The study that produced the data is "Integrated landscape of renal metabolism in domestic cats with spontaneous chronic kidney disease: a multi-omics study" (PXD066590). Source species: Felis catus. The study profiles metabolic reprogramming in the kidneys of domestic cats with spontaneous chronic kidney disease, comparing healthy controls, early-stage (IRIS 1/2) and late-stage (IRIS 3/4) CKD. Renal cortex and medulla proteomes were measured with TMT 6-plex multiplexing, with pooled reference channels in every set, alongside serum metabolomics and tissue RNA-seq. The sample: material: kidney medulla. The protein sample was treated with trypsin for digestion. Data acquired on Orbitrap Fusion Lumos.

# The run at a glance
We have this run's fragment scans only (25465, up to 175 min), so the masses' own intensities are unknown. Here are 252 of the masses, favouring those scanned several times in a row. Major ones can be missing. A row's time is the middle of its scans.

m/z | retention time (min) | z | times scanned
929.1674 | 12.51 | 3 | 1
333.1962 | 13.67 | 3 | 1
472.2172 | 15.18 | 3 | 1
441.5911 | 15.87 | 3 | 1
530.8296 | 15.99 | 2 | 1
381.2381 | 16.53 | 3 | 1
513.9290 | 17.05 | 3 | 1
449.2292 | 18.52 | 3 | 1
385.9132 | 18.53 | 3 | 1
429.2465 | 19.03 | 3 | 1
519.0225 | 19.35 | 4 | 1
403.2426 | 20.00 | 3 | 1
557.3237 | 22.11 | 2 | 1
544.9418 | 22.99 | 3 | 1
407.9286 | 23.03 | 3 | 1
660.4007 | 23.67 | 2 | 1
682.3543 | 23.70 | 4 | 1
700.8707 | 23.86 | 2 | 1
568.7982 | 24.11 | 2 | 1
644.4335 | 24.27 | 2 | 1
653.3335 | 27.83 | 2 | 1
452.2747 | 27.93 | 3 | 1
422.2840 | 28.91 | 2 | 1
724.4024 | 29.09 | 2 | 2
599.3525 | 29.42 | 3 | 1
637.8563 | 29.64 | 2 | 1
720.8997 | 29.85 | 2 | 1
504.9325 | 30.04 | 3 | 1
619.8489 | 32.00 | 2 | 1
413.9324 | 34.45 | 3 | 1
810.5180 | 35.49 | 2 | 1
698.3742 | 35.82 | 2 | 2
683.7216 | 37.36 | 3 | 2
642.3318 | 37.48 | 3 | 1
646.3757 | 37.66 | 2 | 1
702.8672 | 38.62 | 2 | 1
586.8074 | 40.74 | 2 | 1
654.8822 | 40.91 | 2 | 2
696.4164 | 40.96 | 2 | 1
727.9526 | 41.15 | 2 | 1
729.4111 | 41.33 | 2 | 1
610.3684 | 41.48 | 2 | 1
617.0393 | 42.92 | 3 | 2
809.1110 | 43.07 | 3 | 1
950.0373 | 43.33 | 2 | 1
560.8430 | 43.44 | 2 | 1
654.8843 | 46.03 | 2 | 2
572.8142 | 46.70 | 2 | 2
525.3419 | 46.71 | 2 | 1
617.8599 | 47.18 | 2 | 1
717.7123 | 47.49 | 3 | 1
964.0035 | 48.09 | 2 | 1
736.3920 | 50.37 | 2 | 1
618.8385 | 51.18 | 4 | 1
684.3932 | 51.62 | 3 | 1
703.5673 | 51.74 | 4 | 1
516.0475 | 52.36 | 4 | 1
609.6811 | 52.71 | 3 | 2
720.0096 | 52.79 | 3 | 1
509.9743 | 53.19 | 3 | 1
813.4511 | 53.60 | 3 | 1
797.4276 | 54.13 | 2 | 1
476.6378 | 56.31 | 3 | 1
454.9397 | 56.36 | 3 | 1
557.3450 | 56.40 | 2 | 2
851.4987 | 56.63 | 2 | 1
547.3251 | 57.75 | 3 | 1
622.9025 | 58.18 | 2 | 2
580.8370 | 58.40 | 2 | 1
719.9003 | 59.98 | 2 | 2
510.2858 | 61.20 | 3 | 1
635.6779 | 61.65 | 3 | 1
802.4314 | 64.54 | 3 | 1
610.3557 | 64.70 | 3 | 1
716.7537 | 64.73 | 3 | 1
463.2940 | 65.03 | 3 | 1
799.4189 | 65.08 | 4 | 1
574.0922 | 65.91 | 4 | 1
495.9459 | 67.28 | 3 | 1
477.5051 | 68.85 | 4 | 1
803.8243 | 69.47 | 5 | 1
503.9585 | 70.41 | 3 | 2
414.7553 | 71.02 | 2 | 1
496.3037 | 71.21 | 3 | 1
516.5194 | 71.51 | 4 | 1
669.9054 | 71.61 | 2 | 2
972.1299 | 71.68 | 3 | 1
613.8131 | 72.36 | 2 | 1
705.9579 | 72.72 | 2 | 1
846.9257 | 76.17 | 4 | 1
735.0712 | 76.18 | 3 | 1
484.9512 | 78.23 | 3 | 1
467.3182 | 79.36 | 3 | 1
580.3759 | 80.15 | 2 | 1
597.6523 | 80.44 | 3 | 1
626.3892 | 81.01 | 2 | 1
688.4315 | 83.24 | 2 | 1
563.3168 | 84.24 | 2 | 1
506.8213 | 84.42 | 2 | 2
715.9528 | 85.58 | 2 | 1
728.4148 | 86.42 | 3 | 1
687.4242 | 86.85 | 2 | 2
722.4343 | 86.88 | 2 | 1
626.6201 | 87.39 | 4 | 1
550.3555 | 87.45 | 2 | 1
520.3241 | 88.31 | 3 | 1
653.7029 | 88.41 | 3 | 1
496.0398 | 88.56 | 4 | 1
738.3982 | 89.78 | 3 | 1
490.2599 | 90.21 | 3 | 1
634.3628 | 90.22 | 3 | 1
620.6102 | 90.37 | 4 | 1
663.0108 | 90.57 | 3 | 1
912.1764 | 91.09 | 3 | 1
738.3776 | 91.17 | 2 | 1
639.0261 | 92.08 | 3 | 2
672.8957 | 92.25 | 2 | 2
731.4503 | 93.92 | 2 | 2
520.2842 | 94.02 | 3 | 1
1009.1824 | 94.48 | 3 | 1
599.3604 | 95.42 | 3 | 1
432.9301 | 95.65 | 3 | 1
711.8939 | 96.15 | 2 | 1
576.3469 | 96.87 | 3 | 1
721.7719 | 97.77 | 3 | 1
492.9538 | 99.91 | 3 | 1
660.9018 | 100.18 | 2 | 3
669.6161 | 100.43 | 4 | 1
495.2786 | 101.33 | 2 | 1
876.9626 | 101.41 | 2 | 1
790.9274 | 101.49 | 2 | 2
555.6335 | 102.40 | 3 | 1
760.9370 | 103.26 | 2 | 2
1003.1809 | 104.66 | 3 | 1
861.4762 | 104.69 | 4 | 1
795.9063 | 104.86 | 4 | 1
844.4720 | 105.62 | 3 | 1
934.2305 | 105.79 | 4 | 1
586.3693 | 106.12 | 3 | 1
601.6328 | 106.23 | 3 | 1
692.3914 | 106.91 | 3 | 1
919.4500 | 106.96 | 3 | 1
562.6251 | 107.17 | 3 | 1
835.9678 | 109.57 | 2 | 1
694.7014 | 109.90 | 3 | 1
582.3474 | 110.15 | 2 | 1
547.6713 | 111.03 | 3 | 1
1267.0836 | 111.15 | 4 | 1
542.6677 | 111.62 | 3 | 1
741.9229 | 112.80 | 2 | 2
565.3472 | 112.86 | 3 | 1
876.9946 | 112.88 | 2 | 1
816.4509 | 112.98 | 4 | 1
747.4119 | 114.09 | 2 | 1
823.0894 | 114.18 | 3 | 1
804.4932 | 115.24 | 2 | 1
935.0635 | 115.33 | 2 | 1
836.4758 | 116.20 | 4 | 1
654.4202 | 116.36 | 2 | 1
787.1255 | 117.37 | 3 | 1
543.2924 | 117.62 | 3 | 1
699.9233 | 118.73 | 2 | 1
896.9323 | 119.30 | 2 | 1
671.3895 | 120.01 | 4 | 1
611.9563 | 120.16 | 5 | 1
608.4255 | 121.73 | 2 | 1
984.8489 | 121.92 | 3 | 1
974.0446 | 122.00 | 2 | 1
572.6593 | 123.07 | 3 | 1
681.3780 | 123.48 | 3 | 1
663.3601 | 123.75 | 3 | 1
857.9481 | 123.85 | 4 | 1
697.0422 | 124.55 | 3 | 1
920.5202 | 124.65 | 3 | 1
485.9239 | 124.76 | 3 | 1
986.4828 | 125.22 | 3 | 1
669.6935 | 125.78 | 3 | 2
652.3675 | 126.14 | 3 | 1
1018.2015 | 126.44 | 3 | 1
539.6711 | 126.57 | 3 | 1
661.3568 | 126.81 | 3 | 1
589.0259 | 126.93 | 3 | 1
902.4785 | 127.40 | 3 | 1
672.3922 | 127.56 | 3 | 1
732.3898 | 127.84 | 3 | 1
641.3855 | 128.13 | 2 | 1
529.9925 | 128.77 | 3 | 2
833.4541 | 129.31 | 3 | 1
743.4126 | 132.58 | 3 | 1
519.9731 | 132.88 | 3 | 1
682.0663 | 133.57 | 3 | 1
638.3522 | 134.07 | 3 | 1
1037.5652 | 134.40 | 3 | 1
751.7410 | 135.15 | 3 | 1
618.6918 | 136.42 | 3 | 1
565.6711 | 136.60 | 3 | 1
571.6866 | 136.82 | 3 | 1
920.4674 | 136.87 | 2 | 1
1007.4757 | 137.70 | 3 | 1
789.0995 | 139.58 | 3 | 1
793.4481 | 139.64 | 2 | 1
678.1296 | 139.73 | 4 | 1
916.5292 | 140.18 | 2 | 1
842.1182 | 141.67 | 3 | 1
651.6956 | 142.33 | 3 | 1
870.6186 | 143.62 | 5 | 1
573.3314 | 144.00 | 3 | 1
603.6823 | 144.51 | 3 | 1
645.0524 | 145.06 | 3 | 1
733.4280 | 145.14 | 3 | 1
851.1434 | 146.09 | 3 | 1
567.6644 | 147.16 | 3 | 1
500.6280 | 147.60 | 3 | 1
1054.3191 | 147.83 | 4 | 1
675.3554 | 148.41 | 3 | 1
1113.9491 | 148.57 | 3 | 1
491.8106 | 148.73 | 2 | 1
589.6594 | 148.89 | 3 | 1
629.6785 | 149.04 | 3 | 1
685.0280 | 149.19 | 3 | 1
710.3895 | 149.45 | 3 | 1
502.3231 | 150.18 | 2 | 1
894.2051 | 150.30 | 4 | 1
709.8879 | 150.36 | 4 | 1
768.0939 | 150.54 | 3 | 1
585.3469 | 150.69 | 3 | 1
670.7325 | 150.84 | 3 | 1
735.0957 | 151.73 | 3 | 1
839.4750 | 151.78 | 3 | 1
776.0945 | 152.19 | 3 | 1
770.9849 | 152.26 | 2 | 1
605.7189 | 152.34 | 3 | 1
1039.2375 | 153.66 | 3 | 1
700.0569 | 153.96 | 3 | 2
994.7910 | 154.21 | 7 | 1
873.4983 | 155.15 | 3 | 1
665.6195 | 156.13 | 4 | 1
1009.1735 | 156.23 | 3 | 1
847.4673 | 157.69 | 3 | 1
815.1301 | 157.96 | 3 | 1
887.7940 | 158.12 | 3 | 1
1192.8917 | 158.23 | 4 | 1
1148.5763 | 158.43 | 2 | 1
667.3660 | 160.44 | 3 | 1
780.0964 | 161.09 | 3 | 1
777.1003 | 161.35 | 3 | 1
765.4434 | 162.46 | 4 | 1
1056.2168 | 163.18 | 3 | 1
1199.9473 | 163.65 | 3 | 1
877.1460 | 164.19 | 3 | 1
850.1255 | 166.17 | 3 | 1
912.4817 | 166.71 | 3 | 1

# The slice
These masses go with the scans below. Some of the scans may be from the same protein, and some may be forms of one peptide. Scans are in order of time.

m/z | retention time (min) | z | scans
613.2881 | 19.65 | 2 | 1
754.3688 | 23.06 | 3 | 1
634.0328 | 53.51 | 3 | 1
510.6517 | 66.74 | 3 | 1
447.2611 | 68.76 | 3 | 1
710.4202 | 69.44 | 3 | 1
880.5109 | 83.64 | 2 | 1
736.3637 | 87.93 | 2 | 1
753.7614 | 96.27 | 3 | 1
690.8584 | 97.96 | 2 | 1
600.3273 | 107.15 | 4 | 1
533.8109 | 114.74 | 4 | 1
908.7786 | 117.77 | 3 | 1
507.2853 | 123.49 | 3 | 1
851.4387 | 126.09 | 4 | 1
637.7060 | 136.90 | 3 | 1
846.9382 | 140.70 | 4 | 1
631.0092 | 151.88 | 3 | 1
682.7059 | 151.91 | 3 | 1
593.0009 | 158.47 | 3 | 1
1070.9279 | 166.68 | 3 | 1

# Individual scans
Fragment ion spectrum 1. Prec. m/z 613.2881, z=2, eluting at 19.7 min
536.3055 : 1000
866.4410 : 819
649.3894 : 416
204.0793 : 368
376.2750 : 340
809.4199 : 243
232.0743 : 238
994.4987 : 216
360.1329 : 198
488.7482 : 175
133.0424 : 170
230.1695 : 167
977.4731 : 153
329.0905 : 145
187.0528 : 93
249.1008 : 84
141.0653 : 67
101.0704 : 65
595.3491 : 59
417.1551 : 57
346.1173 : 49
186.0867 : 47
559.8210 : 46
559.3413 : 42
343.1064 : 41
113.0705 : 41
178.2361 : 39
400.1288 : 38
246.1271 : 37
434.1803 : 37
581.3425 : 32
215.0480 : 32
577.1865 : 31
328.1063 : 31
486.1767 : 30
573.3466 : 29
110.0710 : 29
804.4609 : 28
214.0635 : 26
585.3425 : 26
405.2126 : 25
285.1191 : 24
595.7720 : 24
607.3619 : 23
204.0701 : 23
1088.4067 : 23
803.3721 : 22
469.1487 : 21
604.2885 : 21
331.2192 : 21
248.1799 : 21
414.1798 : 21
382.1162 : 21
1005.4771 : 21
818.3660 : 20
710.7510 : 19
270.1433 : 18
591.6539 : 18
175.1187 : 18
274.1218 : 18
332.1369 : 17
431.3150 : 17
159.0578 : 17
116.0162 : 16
Peptide call: C(cam)AQGC(cam)IC(cam)K(tmt)
Match probability: 99%
Other possibilities: none found
Identified fragments:
376.28	y1
536.31	y2
649.39	y3
809.42	y4
405.21	y4 2+
866.44	y5
994.50	y6
232.07	b2
360.13	b3
417.16	b4
577.19	b5
977.47	y6-NH3
214.06	b2-H2O
343.11	b3-NH3
400.13	b4-NH3
133.04	a1
204.08	a2
332.14	a3
186.09	internal-QG
246.13	internal-C(cam)I-CO
274.12	internal-C(cam)I
346.12	internal-QGC(cam)
101.07	immonium Q
230.17	tag ion

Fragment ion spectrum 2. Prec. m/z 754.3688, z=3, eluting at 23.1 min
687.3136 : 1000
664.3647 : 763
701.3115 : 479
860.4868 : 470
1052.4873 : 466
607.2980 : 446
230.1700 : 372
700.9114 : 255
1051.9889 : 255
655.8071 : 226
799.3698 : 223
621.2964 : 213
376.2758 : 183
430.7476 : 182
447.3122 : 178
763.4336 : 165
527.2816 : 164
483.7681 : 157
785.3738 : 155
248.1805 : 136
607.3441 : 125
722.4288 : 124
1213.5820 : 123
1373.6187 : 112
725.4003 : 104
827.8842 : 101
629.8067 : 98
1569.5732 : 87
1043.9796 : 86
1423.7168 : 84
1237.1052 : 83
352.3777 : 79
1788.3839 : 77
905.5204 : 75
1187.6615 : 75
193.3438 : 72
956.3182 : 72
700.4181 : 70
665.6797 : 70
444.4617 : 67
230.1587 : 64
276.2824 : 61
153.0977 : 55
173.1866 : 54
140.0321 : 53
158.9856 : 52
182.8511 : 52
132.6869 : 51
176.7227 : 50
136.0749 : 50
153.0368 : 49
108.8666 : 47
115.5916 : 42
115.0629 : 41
Peptide call: (tmt)-K(tmt)SC(cam)C(cam)SC(cam)C(cam)PVGC(cam)AK(tmt)
Match probability: 99%
Other possibilities: none found
Identified fragments:
376.28	y1
447.31	y2
607.34	y3
664.36	y4
763.43	y5
860.49	y6
430.75	y6 2+
621.30	b6 2+
701.31	b7 2+
799.37	b9 2+
827.88	b10 2+
230.17	tag ion

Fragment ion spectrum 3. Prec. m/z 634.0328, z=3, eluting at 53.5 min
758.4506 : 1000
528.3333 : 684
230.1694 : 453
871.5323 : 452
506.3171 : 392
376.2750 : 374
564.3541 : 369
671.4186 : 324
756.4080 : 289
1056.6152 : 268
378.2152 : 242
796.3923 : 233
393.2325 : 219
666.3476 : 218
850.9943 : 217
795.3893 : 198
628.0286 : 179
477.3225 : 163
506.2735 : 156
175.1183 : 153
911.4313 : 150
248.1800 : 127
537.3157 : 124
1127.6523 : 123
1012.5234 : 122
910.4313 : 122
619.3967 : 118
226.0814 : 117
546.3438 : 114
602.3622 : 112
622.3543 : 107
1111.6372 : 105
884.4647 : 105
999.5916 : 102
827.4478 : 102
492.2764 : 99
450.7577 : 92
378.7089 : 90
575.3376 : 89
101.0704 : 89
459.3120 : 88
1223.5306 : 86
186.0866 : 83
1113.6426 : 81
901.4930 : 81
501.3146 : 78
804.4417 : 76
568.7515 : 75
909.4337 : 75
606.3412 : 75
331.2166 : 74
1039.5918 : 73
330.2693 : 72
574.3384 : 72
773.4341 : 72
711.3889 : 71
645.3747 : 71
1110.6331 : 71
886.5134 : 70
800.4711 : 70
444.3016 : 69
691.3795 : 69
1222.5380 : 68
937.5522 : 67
Peptide call: QATK(tmt)DAGQISGLNVLR
Match probability: 99%
Other possibilities: none found
Identified fragments:
175.12	y1
501.31	y4
671.42	y6
758.45	y7
871.53	y8
999.59	y9
1056.62	y10
1127.65	y11
800.47	y13 2+
850.99	y14 2+
886.51	y15 2+
773.43	b5
901.49	b7
1039.59	y10-NH3
1110.63	y11-NH3
756.41	b5-NH3
378.22	b5-H2O 2+
378.71	b5-NH3 2+
827.45	b6-NH3
884.46	b7-NH3
1012.52	b8-NH3
506.27	b8-H2O 2+
691.38	b12-H2O 2+
101.07	a1
628.03	parent-H2O 3+
186.09	internal-GQ
459.31	internal-TK(tmt)
574.34	internal-TK(tmt)D
645.37	internal-ATK(tmt)D
230.17	tag ion

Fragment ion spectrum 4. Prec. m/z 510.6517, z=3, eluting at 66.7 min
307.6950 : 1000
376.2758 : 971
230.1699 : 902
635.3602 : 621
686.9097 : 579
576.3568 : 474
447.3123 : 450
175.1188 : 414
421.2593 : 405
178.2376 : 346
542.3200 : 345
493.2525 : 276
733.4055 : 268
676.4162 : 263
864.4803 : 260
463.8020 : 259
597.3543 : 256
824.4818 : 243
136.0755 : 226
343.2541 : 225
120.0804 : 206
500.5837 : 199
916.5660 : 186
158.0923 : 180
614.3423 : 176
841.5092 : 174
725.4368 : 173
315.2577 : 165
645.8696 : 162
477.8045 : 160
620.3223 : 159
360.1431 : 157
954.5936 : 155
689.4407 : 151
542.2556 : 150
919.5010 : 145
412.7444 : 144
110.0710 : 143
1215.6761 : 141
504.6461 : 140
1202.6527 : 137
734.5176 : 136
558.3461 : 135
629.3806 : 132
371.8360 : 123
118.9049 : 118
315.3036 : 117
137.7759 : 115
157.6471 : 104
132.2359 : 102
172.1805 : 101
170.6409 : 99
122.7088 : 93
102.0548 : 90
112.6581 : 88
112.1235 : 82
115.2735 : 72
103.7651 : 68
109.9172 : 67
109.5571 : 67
Peptide call: (tmt)-RLDLNLEAK(tmt)
Match probability: 98%
Other possibilities: none found
Identified fragments:
376.28	y1
447.31	y2
576.36	y3
689.44	y4
916.57	y6
307.70	b3 2+
841.51	b5
421.26	b5 2+
954.59	b6
477.80	b6 2+
542.32	b7 2+
558.35	y3-H2O
597.35	b3-NH3
824.48	b5-NH3
412.74	b5-NH3 2+
504.65	parent-H2O 3+
102.05	immonium E
230.17	tag ion

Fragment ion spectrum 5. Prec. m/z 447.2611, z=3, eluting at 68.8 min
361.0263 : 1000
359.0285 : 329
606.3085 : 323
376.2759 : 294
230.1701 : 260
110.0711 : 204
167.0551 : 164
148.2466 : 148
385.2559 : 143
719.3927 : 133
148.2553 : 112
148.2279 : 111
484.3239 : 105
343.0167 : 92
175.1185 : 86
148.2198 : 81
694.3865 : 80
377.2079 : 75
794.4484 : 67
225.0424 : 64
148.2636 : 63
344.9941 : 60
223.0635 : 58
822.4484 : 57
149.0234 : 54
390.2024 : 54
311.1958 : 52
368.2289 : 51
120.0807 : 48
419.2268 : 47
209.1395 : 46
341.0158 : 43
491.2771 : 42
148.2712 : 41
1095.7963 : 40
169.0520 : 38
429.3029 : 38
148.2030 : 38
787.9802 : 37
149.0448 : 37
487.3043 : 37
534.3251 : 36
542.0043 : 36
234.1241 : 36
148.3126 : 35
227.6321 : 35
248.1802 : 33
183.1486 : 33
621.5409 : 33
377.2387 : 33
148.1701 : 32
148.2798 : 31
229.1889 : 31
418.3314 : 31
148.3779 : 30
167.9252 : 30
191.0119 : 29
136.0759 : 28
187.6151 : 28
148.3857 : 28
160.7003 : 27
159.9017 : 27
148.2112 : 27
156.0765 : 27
Peptide call: (tmt)-FNDIHVPIR
Match probability: 99%
Other possibilities: none found
Identified fragments:
175.12	y1
385.26	y3
484.32	y4
311.20	y5 2+
377.24	b1
491.28	b2
606.31	b3
719.39	b4
368.23	y3-NH3
110.07	immonium H
120.08	immonium F
230.17	tag ion

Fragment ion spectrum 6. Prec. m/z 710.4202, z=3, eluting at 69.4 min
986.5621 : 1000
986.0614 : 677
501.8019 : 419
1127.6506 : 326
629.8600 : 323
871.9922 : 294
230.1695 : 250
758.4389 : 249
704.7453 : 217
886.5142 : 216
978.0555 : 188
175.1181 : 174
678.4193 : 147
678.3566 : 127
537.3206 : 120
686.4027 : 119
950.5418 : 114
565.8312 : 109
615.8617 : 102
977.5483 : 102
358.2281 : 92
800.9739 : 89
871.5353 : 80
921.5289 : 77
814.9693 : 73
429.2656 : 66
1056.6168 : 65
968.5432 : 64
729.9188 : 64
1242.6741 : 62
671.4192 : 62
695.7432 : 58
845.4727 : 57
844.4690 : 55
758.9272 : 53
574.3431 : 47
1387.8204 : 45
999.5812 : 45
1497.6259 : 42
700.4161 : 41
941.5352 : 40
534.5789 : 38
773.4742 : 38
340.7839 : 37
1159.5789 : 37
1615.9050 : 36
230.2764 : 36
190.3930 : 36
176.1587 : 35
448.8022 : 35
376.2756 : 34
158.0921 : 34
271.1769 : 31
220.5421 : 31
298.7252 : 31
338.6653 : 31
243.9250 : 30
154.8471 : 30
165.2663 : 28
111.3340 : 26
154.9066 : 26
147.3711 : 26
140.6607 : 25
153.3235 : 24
Against scan 3, the neutral mass is about 229.16 Da heavier. The peaks in common include scan 3's y1, y6, y8, y10, y11 and y15 2+.
Peptide call: (tmt)-QATK(tmt)DAGQISGLNVLR
Match probability: 99%
Other possibilities: none found
Identified fragments:
175.12	y1
671.42	y6
871.54	y8
1056.62	y10
1127.65	y11
1242.67	y12
886.51	y15 2+
358.23	b1
429.27	b2
501.80	b5 2+
537.32	b6 2+
565.83	b7 2+
629.86	b8 2+
686.40	b9 2+
729.92	b10 2+
814.97	b12 2+
871.99	b13 2+
921.53	b14 2+
158.09	y1-NH3
271.18	y2-NH3
704.75	parent-NH3 3+
574.34	internal-TK(tmt)D
230.17	tag ion

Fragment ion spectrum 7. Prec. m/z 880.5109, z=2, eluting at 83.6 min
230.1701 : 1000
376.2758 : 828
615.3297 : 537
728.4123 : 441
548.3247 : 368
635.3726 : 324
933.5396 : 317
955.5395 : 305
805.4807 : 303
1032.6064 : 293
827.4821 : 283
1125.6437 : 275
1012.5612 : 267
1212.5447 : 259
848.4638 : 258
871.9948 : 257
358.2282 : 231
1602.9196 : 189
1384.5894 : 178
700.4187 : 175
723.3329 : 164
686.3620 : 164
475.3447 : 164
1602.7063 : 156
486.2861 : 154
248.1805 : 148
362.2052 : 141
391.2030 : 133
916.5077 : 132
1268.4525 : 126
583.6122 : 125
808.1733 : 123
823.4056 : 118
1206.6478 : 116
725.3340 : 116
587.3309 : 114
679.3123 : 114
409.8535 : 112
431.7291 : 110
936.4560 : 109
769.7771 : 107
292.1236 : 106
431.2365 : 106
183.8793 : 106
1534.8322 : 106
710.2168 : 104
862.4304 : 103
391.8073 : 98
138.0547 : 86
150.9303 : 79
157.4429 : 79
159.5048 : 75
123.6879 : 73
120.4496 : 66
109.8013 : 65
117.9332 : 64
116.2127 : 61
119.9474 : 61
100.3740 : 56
Peptide call: (tmt)-QQELVQGIC(cam)VK(tmt)
Match probability: 99%
Other possibilities: none found
Identified fragments:
376.28	y1
475.34	y2
635.37	y3
805.48	y5
933.54	y6
1032.61	y7
358.23	b1
486.29	b2
615.33	b3
728.41	b4
827.48	b5
955.54	b6
1012.56	b7
1125.64	b8
916.51	y6-NH3
587.33	a3
700.42	a4
871.99	parent-NH3 2+
230.17	tag ion

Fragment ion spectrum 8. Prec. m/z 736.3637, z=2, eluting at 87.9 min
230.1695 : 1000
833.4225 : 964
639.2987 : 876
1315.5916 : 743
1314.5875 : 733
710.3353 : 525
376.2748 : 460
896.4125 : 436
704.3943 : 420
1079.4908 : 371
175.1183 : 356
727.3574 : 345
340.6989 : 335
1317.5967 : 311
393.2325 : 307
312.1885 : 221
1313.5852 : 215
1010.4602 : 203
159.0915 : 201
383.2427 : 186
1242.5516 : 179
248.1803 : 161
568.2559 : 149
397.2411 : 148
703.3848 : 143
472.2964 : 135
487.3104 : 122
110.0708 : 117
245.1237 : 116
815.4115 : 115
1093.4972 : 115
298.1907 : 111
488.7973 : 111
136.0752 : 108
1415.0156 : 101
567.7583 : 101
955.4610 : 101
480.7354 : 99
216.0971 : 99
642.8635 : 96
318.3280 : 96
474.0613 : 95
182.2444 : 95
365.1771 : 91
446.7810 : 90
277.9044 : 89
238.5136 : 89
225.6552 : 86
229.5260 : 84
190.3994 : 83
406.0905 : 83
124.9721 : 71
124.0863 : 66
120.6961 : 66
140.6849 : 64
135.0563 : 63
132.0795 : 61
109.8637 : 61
Peptide call: (tmt)-YMDAWNTVSR
Match probability: 99%
Other possibilities: none found
Identified fragments:
175.12	y1
833.42	y7
1079.49	y9
393.23	b1
639.30	b3
710.34	b4
896.41	b5
1010.46	b6
245.12	y2-NH3
815.41	y7-H2O
1093.50	b7-H2O
727.36	parent-H2O 2+
136.08	immonium Y
159.09	immonium W
230.17	tag ion

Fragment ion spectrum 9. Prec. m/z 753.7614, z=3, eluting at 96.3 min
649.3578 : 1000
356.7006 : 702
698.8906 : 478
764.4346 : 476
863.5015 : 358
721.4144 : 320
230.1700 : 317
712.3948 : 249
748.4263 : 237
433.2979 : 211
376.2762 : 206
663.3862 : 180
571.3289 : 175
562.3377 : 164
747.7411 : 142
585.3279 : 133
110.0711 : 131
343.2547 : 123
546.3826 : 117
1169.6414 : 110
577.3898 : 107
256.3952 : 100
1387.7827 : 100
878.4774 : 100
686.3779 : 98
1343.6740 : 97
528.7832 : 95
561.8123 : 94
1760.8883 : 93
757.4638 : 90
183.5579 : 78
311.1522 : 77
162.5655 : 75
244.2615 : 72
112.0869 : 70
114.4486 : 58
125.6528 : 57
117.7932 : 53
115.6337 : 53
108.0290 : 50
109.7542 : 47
Peptide call: (tmt)-NRPN(deam)SGSLIQVVTTEGK(tmt)
Match probability: 65%
Other possibilities: (tmt)-N(deam)RPNSGSLIQVVTTEGK(tmt) (prob. 35%)
Identified fragments, taking the likeliest candidate:
376.28	y1
433.30	y2
562.34	y3
663.39	y4
764.43	y5
863.50	y6
712.39	b4
356.70	b4 2+
528.78	b8 2+
1169.64	b9
585.33	b9 2+
649.36	b10 2+
698.89	b11 2+
748.43	b12 2+
112.09	immonium R-NH3
230.17	tag ion

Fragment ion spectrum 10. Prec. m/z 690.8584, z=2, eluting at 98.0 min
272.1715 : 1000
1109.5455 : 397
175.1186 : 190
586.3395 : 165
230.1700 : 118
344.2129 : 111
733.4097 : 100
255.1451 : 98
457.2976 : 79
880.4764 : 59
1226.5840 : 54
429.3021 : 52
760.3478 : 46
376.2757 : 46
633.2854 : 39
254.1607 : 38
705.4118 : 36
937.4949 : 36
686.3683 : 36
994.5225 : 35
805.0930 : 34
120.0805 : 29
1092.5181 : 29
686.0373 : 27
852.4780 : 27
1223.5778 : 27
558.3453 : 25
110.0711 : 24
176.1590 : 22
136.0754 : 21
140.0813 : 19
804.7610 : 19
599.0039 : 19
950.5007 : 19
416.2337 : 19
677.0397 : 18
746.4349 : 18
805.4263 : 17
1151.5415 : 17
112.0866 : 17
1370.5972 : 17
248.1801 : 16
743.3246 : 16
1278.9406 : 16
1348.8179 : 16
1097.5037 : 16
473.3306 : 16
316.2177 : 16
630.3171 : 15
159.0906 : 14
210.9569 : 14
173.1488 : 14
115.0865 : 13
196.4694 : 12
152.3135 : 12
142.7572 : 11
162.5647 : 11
Peptide call: (tmt)-NIEFFGGDPR
Match probability: 99%
Other possibilities: none found
Identified fragments:
175.12	y1
272.17	y2
344.21	b1
457.30	b2
586.34	b3
733.41	b4
880.48	b5
937.49	b6
994.52	b7
1109.55	b8
254.16	y2-H2O
255.15	y2-NH3
1092.52	b8-NH3
316.22	a1
429.30	a2
558.35	a3
705.41	a4
852.48	a5
112.09	immonium R-NH3
120.08	immonium F
230.17	tag ion

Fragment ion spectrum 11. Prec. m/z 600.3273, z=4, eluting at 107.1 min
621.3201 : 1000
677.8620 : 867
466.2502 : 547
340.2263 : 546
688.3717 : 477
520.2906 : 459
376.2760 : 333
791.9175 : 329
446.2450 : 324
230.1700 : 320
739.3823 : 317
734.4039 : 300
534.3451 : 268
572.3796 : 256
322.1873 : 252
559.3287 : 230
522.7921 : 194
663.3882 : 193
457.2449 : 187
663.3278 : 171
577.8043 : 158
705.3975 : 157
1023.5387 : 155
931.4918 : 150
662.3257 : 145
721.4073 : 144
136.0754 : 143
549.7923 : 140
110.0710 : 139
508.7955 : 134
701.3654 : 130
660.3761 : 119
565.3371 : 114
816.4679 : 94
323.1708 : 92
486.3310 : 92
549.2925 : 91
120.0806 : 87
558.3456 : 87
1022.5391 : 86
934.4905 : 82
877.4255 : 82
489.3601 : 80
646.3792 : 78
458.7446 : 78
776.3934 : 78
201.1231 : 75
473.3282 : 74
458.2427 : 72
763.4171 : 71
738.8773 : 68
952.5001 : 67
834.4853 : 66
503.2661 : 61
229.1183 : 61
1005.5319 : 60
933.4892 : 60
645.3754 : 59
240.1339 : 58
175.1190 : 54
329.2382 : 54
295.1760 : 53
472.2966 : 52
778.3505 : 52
Peptide call: TDLEK(tmt)DIISDTSGDFRK(tmt)
Match probability: 99%
Other possibilities: none found
Identified fragments:
376.28	y1
340.23	y3 2+
520.29	y7 2+
577.80	y8 2+
621.32	y9 2+
677.86	y10 2+
734.40	y11 2+
791.92	y12 2+
816.47	b5
931.49	b6
466.25	b6 2+
522.79	b7 2+
1022.54	y7-NH3
457.24	b6-H2O 2+
201.12	internal-IS
229.12	internal-DL
120.08	immonium F
230.17	tag ion

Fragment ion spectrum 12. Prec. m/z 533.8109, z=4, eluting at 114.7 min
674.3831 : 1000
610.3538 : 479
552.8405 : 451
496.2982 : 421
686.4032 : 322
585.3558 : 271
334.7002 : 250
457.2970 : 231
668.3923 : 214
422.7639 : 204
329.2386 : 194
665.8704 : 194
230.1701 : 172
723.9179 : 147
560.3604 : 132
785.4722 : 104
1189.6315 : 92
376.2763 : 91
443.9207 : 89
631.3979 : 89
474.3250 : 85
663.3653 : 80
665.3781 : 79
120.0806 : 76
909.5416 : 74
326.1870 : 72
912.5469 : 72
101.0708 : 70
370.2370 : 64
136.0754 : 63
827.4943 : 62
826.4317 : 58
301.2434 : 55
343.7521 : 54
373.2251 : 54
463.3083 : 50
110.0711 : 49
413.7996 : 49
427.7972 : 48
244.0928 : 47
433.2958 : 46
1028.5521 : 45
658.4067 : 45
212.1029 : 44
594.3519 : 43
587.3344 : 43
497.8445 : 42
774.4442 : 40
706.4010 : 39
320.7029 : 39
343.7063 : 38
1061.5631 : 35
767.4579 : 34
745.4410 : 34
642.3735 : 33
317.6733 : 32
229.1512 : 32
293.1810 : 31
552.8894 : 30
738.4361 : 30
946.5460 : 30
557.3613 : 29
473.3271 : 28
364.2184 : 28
Peptide call: (tmt)-VQQTVQDLFGRAPSK(tmt)
Match probability: 99%
Other possibilities: none found
Identified fragments:
376.28	y1
463.31	y2
560.36	y3
631.40	y4
422.76	y6 2+
496.30	y7 2+
552.84	y8 2+
610.35	y9 2+
674.38	y10 2+
723.92	y11 2+
774.44	y12 2+
329.24	b1
457.30	b2
585.36	b3
686.40	b4
785.47	b5
1028.55	b7
827.49	y6-NH3
665.38	y10-H2O 2+
665.87	y10-NH3 2+
668.39	b4-H2O
767.46	b5-H2O
301.24	a1
557.36	a3
658.41	a4
244.09	internal-QD
101.07	immonium Q
120.08	immonium F
230.17	tag ion

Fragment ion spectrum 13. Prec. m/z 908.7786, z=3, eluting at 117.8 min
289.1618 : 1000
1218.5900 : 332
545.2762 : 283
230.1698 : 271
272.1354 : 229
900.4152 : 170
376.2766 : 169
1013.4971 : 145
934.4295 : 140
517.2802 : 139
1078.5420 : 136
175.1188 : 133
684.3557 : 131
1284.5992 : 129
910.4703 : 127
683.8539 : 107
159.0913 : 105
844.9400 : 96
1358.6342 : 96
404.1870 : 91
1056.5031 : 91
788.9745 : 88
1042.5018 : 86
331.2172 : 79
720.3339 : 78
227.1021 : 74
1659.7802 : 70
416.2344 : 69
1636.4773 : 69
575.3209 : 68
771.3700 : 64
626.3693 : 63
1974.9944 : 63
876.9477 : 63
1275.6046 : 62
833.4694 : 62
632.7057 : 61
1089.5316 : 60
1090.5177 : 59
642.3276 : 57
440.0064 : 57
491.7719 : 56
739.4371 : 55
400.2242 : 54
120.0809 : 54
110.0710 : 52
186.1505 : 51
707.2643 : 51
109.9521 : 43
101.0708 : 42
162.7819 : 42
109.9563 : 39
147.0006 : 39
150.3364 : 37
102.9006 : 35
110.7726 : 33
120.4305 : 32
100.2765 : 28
Peptide call: no confident match

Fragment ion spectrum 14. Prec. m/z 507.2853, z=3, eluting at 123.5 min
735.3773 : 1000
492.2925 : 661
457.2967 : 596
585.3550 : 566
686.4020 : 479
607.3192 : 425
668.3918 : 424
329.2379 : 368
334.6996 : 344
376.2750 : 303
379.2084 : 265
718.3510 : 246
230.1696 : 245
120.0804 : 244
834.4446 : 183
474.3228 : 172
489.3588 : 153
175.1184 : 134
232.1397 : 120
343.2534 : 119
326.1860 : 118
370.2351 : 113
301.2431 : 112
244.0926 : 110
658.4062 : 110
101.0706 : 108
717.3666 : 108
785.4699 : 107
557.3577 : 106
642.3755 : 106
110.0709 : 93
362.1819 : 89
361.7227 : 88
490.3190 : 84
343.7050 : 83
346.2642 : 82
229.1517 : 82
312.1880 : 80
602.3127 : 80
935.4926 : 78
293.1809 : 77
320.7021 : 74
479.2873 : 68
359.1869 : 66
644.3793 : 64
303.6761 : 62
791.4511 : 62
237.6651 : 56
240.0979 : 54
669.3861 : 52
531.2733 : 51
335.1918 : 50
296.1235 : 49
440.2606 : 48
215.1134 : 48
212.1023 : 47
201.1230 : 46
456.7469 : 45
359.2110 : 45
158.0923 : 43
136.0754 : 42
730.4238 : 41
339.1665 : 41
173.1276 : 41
Compared with scan 12, the neutral mass is about 612.38 Da lighter. Shared peaks include scan 12's b1, b2, b3, b4 and b5.
Peptide call: (tmt)-VQQTVQDLFGR
Match probability: 99%
Other possibilities: none found
Identified fragments:
175.12	y1
232.14	y2
379.21	y3
492.29	y4
607.32	y5
735.38	y6
834.44	y7
935.49	y8
329.24	b1
457.30	b2
585.36	b3
686.40	b4
785.47	b5
158.09	y1-NH3
215.11	y2-NH3
362.18	y3-NH3
717.37	y6-H2O
718.35	y6-NH3
359.19	y6-H2O 2+
668.39	b4-H2O
301.24	a1
557.36	a3
658.41	a4
173.13	internal-TV-CO
201.12	internal-TV
244.09	internal-QD
101.07	immonium Q
120.08	immonium F
230.17	tag ion

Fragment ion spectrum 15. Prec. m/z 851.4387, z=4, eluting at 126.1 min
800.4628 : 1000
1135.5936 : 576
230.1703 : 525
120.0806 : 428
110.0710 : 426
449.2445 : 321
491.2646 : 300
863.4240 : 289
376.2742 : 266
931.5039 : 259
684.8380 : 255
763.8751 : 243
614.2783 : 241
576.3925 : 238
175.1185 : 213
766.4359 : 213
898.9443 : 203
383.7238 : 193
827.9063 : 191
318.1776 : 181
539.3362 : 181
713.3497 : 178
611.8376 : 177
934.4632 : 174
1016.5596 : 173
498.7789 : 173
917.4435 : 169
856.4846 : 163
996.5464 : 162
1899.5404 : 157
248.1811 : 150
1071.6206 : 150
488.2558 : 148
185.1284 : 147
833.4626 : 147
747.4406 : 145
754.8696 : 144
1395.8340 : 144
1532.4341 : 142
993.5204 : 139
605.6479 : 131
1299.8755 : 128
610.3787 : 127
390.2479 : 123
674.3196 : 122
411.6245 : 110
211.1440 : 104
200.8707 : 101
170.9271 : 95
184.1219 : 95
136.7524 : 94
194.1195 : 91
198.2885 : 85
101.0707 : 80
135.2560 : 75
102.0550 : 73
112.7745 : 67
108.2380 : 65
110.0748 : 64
Peptide call: (tmt)-HQGTIMVNEEGTQAAAVTTVGFMPLSTQVR
Match probability: 99%
Other possibilities: none found
Identified fragments:
175.12	y1
800.46	y7
931.50	y8
1135.59	y10
766.44	b5
383.72	b5 2+
449.24	b6 2+
996.55	b7
498.78	b7 2+
684.84	b10 2+
713.35	b11 2+
763.88	b12 2+
827.91	b13 2+
863.42	b14 2+
898.94	b15 2+
934.46	b16 2+
318.18	b4-H2O 2+
754.87	b12-H2O 2+
211.14	internal-PL
101.07	immonium Q
102.06	immonium E
110.07	immonium H
120.08	immonium F
230.17	tag ion

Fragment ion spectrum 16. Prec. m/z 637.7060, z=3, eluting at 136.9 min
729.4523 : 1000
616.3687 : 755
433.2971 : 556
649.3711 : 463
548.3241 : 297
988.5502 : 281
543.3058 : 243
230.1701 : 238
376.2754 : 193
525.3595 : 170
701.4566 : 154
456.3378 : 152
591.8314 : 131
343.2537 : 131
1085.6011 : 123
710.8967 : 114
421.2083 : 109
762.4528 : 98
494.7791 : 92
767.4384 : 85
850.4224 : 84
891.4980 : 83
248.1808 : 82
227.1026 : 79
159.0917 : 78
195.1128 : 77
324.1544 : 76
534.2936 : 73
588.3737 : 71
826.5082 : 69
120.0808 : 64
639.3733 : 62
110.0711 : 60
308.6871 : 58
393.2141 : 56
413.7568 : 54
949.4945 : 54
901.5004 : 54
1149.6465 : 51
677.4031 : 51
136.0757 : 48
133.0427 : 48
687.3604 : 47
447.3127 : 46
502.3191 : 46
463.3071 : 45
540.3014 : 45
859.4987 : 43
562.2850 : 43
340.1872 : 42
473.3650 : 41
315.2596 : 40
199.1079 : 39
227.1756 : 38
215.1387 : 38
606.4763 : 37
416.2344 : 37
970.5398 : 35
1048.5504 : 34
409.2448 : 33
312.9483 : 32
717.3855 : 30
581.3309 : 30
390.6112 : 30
Peptide call: (tmt)-ILC(cam)LPPPEITN(deam)GK(tmt)
Match probability: 99%
Other possibilities: none found
Identified fragments:
376.28	y1
433.30	y2
548.32	y3
649.37	y4
762.45	y5
891.50	y6
988.55	y7
494.78	y7 2+
1085.60	y8
543.31	y8 2+
591.83	y9 2+
343.25	b1
456.34	b2
616.37	b3
729.45	b4
826.51	b5
1149.65	b8
970.54	y7-H2O
639.37	y10-H2O 2+
315.26	a1
588.37	a3
701.46	a4
195.11	internal-PP
199.11	internal-PE-CO
215.14	internal-IT
227.10	internal-PE
324.15	internal-PPE
340.19	internal-PEI
421.21	internal-PPPE
534.29	internal-PPPEI
133.04	immonium C(cam)
230.17	tag ion

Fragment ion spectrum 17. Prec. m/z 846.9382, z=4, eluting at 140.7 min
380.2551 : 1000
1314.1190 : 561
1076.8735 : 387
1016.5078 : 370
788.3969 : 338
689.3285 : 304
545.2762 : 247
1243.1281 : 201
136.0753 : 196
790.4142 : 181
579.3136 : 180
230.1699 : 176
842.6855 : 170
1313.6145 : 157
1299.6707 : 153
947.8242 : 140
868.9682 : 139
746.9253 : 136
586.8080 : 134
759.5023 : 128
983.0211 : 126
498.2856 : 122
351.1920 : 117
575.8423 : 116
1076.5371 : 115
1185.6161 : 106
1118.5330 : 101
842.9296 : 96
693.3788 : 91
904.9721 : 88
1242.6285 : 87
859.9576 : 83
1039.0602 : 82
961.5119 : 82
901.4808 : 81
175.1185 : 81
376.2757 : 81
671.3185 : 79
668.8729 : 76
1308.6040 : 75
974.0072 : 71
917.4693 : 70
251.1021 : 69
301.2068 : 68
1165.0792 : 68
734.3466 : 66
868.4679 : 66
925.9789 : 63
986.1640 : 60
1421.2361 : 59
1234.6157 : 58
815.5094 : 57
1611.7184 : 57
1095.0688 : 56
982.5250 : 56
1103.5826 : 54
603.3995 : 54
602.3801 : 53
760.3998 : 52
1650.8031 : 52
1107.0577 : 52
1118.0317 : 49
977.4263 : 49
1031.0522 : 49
Peptide call: (tmt)-AEDGSVIDYELIDQDARDLYDAGVK(tmt)R
Match probability: 99%
Other possibilities: none found
Identified fragments:
175.12	y1
759.50	y5
380.26	y5 2+
575.84	y8 2+
746.93	y11 2+
498.29	y11 3+
868.47	y13 2+
579.31	y13 3+
925.98	y14 2+
982.53	y15 2+
1039.06	y16 2+
1103.58	y17 2+
790.41	y18 3+
1242.63	y19 2+
301.21	b1
545.28	b3
689.33	b5
788.40	b6
901.48	b7
1016.51	b8
1308.60	b10
1118.03	b18 2+
1313.61	b21 2+
859.96	y13-NH3 2+
917.47	y14-NH3 2+
974.01	y15-NH3 2+
1095.07	y17-NH3 2+
671.32	b5-H2O
760.40	a6
842.69	parent-NH3 4+
136.08	immonium Y
230.17	tag ion
842.93	parent-NH3 4+ iso1
983.02	y15 2+ iso1
1118.53	b18 2+ iso1
1243.13	y19 2+ iso1

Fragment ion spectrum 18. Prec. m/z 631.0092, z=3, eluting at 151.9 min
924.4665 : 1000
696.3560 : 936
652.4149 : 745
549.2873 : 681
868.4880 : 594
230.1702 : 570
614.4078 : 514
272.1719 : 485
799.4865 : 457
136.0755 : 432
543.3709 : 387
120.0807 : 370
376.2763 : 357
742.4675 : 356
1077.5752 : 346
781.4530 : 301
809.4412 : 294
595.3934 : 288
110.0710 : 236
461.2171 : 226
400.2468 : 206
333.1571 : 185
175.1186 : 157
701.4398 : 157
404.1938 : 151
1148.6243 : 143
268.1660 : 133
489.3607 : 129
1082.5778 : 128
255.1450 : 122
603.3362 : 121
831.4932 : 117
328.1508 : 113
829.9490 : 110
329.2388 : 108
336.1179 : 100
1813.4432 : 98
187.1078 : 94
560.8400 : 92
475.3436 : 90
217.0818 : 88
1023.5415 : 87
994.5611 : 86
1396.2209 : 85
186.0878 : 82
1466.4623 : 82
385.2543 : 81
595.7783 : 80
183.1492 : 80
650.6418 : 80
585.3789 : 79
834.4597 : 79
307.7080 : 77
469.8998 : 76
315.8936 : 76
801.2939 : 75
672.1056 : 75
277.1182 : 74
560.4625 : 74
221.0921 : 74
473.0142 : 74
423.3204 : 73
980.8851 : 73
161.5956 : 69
Peptide call: (tmt)-FGDFIDVSEGPLIPR
Match probability: 99%
Other possibilities: none found
Identified fragments:
175.12	y1
272.17	y2
385.25	y3
595.39	y5
652.41	y6
781.45	y7
868.49	y8
1082.58	y10
549.29	b3
696.36	b4
809.44	b5
924.47	b6
1023.54	b7
255.15	y2-NH3
187.11	internal-VS
217.08	internal-SE
268.17	internal-GPL
120.08	immonium F
230.17	tag ion

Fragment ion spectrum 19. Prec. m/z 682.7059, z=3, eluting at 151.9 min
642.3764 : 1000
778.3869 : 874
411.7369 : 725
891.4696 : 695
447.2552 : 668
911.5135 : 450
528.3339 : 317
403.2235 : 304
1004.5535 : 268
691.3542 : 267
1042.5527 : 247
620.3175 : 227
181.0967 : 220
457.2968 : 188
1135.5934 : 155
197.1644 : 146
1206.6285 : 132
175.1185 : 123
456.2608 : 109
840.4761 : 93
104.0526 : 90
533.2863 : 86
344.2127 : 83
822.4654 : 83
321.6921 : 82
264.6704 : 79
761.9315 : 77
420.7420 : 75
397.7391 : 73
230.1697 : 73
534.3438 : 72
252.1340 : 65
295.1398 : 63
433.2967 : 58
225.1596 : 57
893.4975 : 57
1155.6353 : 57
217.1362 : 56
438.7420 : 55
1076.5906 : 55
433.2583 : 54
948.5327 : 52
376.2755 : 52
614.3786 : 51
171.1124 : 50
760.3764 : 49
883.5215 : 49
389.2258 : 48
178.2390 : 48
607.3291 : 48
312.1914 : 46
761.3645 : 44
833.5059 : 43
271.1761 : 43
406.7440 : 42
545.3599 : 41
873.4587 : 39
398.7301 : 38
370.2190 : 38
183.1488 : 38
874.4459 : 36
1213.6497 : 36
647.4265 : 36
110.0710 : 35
Peptide call: (tmt)-NIANPTAMLLSASNMLR
Match probability: 99%
Other possibilities: none found
Identified fragments:
175.12	y1
533.29	y4
620.32	y5
691.35	y6
778.39	y7
891.47	y8
1004.55	y9
1135.59	y10
1206.63	y11
344.21	b1
457.30	b2
528.33	b3
642.38	b4
840.48	b6
911.51	b7
1042.55	b8
1155.64	b9
271.18	y2-NH3
760.38	y7-H2O
761.36	y7-NH3
873.46	y8-H2O
874.45	y8-NH3
822.47	b6-H2O
893.50	b7-H2O
614.38	a4
883.52	a7
104.05	immonium M
230.17	tag ion

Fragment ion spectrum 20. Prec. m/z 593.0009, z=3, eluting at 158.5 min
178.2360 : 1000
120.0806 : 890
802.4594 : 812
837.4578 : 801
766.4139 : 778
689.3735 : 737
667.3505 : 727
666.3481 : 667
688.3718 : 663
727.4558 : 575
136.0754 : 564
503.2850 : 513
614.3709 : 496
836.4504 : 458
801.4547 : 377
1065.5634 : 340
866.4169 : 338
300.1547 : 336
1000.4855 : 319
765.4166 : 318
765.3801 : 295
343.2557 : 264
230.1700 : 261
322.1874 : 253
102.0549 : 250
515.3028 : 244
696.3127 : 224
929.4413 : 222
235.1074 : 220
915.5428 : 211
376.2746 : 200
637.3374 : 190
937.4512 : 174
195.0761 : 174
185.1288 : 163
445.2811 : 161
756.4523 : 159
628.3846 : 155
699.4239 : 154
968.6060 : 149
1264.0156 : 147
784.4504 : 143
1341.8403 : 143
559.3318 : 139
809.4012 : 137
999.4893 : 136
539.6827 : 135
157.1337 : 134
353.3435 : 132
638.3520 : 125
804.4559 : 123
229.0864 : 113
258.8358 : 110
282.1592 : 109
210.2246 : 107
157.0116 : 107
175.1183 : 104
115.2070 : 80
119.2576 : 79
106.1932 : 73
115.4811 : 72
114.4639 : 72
Peptide call: (tmt)-ADVVLLAGIVC(cam)DFR
Match probability: 99%
Other possibilities: none found
Identified fragments:
175.12	y1
322.19	y2
696.31	y5
809.40	y6
866.42	y7
937.45	y8
515.30	b3
614.37	b4
727.46	b5
968.61	b8
120.08	immonium F
230.17	tag ion

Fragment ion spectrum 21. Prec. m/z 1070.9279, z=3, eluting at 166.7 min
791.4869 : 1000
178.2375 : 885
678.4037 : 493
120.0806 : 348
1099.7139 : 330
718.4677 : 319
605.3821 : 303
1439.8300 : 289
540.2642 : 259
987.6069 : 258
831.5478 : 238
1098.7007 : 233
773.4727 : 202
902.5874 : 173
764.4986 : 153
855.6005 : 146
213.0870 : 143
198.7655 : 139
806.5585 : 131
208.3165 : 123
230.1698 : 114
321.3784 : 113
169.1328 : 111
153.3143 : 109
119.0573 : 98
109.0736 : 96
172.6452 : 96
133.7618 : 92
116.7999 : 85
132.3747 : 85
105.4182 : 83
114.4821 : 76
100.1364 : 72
Peptide call: (tmt)-LTFSIPVIDDFFFPDEPVALLTQK(tmt)
Match probability: 90%
Other possibilities: none found
Identified fragments:
605.38	y3
718.47	y4
831.55	y5
902.59	y6
1098.70	y8
1439.83	y11
678.40	b4
791.49	b5
987.61	b7
773.47	b5-H2O
213.09	internal-PD
540.26	internal-PVIDD
120.08	immonium F
230.17	tag ion

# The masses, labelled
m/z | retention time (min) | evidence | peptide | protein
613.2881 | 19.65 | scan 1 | C(cam)AQGC(cam)IC(cam)K(tmt) | Metallothionein (A0ABI7W1D2)
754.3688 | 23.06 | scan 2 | (tmt)-K(tmt)SC(cam)C(cam)SC(cam)C(cam)PVGC(cam)AK(tmt) | Metallothionein (A0ABI7W1D2)
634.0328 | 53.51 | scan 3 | QATK(tmt)DAGQISGLNVLR | HSPA9
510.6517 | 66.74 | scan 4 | (tmt)-RLDLNLEAK(tmt) | HDAC6
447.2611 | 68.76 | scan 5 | (tmt)-FNDIHVPIR | PDS5B
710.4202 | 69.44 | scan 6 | (tmt)-QATK(tmt)DAGQISGLNVLR | HSPA9
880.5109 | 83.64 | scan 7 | (tmt)-QQELVQGIC(cam)VK(tmt) | WBP1L
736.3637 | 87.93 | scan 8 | (tmt)-YMDAWNTVSR | TIMM13
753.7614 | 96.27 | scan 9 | (tmt)-NRPN(deam)SGSLIQVVTTEGK(tmt) (site uncertain) | QDPR
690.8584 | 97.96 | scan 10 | (tmt)-NIEFFGGDPR | CES5A
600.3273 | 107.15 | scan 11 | TDLEK(tmt)DIISDTSGDFRK(tmt) | ANXA2
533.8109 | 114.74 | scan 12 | (tmt)-VQQTVQDLFGRAPSK(tmt) | HSPA9
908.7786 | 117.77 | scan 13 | not assigned | -
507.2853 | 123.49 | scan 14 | (tmt)-VQQTVQDLFGR | HSPA9
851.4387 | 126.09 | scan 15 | (tmt)-HQGTIMVNEEGTQAAAVTTVGFMPLSTQVR | SERPIND1
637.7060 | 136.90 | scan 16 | (tmt)-ILC(cam)LPPPEITN(deam)GK(tmt) | Membrane cofactor protein (A0ABI7W837)
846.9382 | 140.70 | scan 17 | (tmt)-AEDGSVIDYELIDQDARDLYDAGVK(tmt)R | ANXA2
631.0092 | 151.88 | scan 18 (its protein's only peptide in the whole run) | (tmt)-FGDFIDVSEGPLIPR | Mitochondrial ribosomal protein L39 (A0ABI7YL78) (rests on one peptide)
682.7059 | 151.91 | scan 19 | (tmt)-NIANPTAMLLSASNMLR | IDH3B
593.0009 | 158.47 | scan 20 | (tmt)-ADVVLLAGIVC(cam)DFR | ILVBL
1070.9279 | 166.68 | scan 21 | (tmt)-LTFSIPVIDDFFFPDEPVALLTQK(tmt) | CES5A

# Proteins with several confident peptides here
- Scans 1 and 2: 2 peptides of Metallothionein (A0ABI7W1D2). These scans cover residues 221-241 of its 251 residues.
- Scans 3, 6, 12 and 14: 3 peptides of Stress-70 protein, mitochondrial (HSPA9, A0ABI7Z9Y6). These scans cover residues 203-218 and 395-409 of its 679 residues.
- Scans 10 and 21: 2 peptides of Carboxylesterase 5A (CES5A, Q8I034). These scans cover residues 209-218 and 308-331 of its 545 residues.
- Scans 11 and 17: 2 peptides of Annexin (ANXA2, A0ABI8A2I2). These scans cover residues 181-197 and 208-233 of its 367 residues.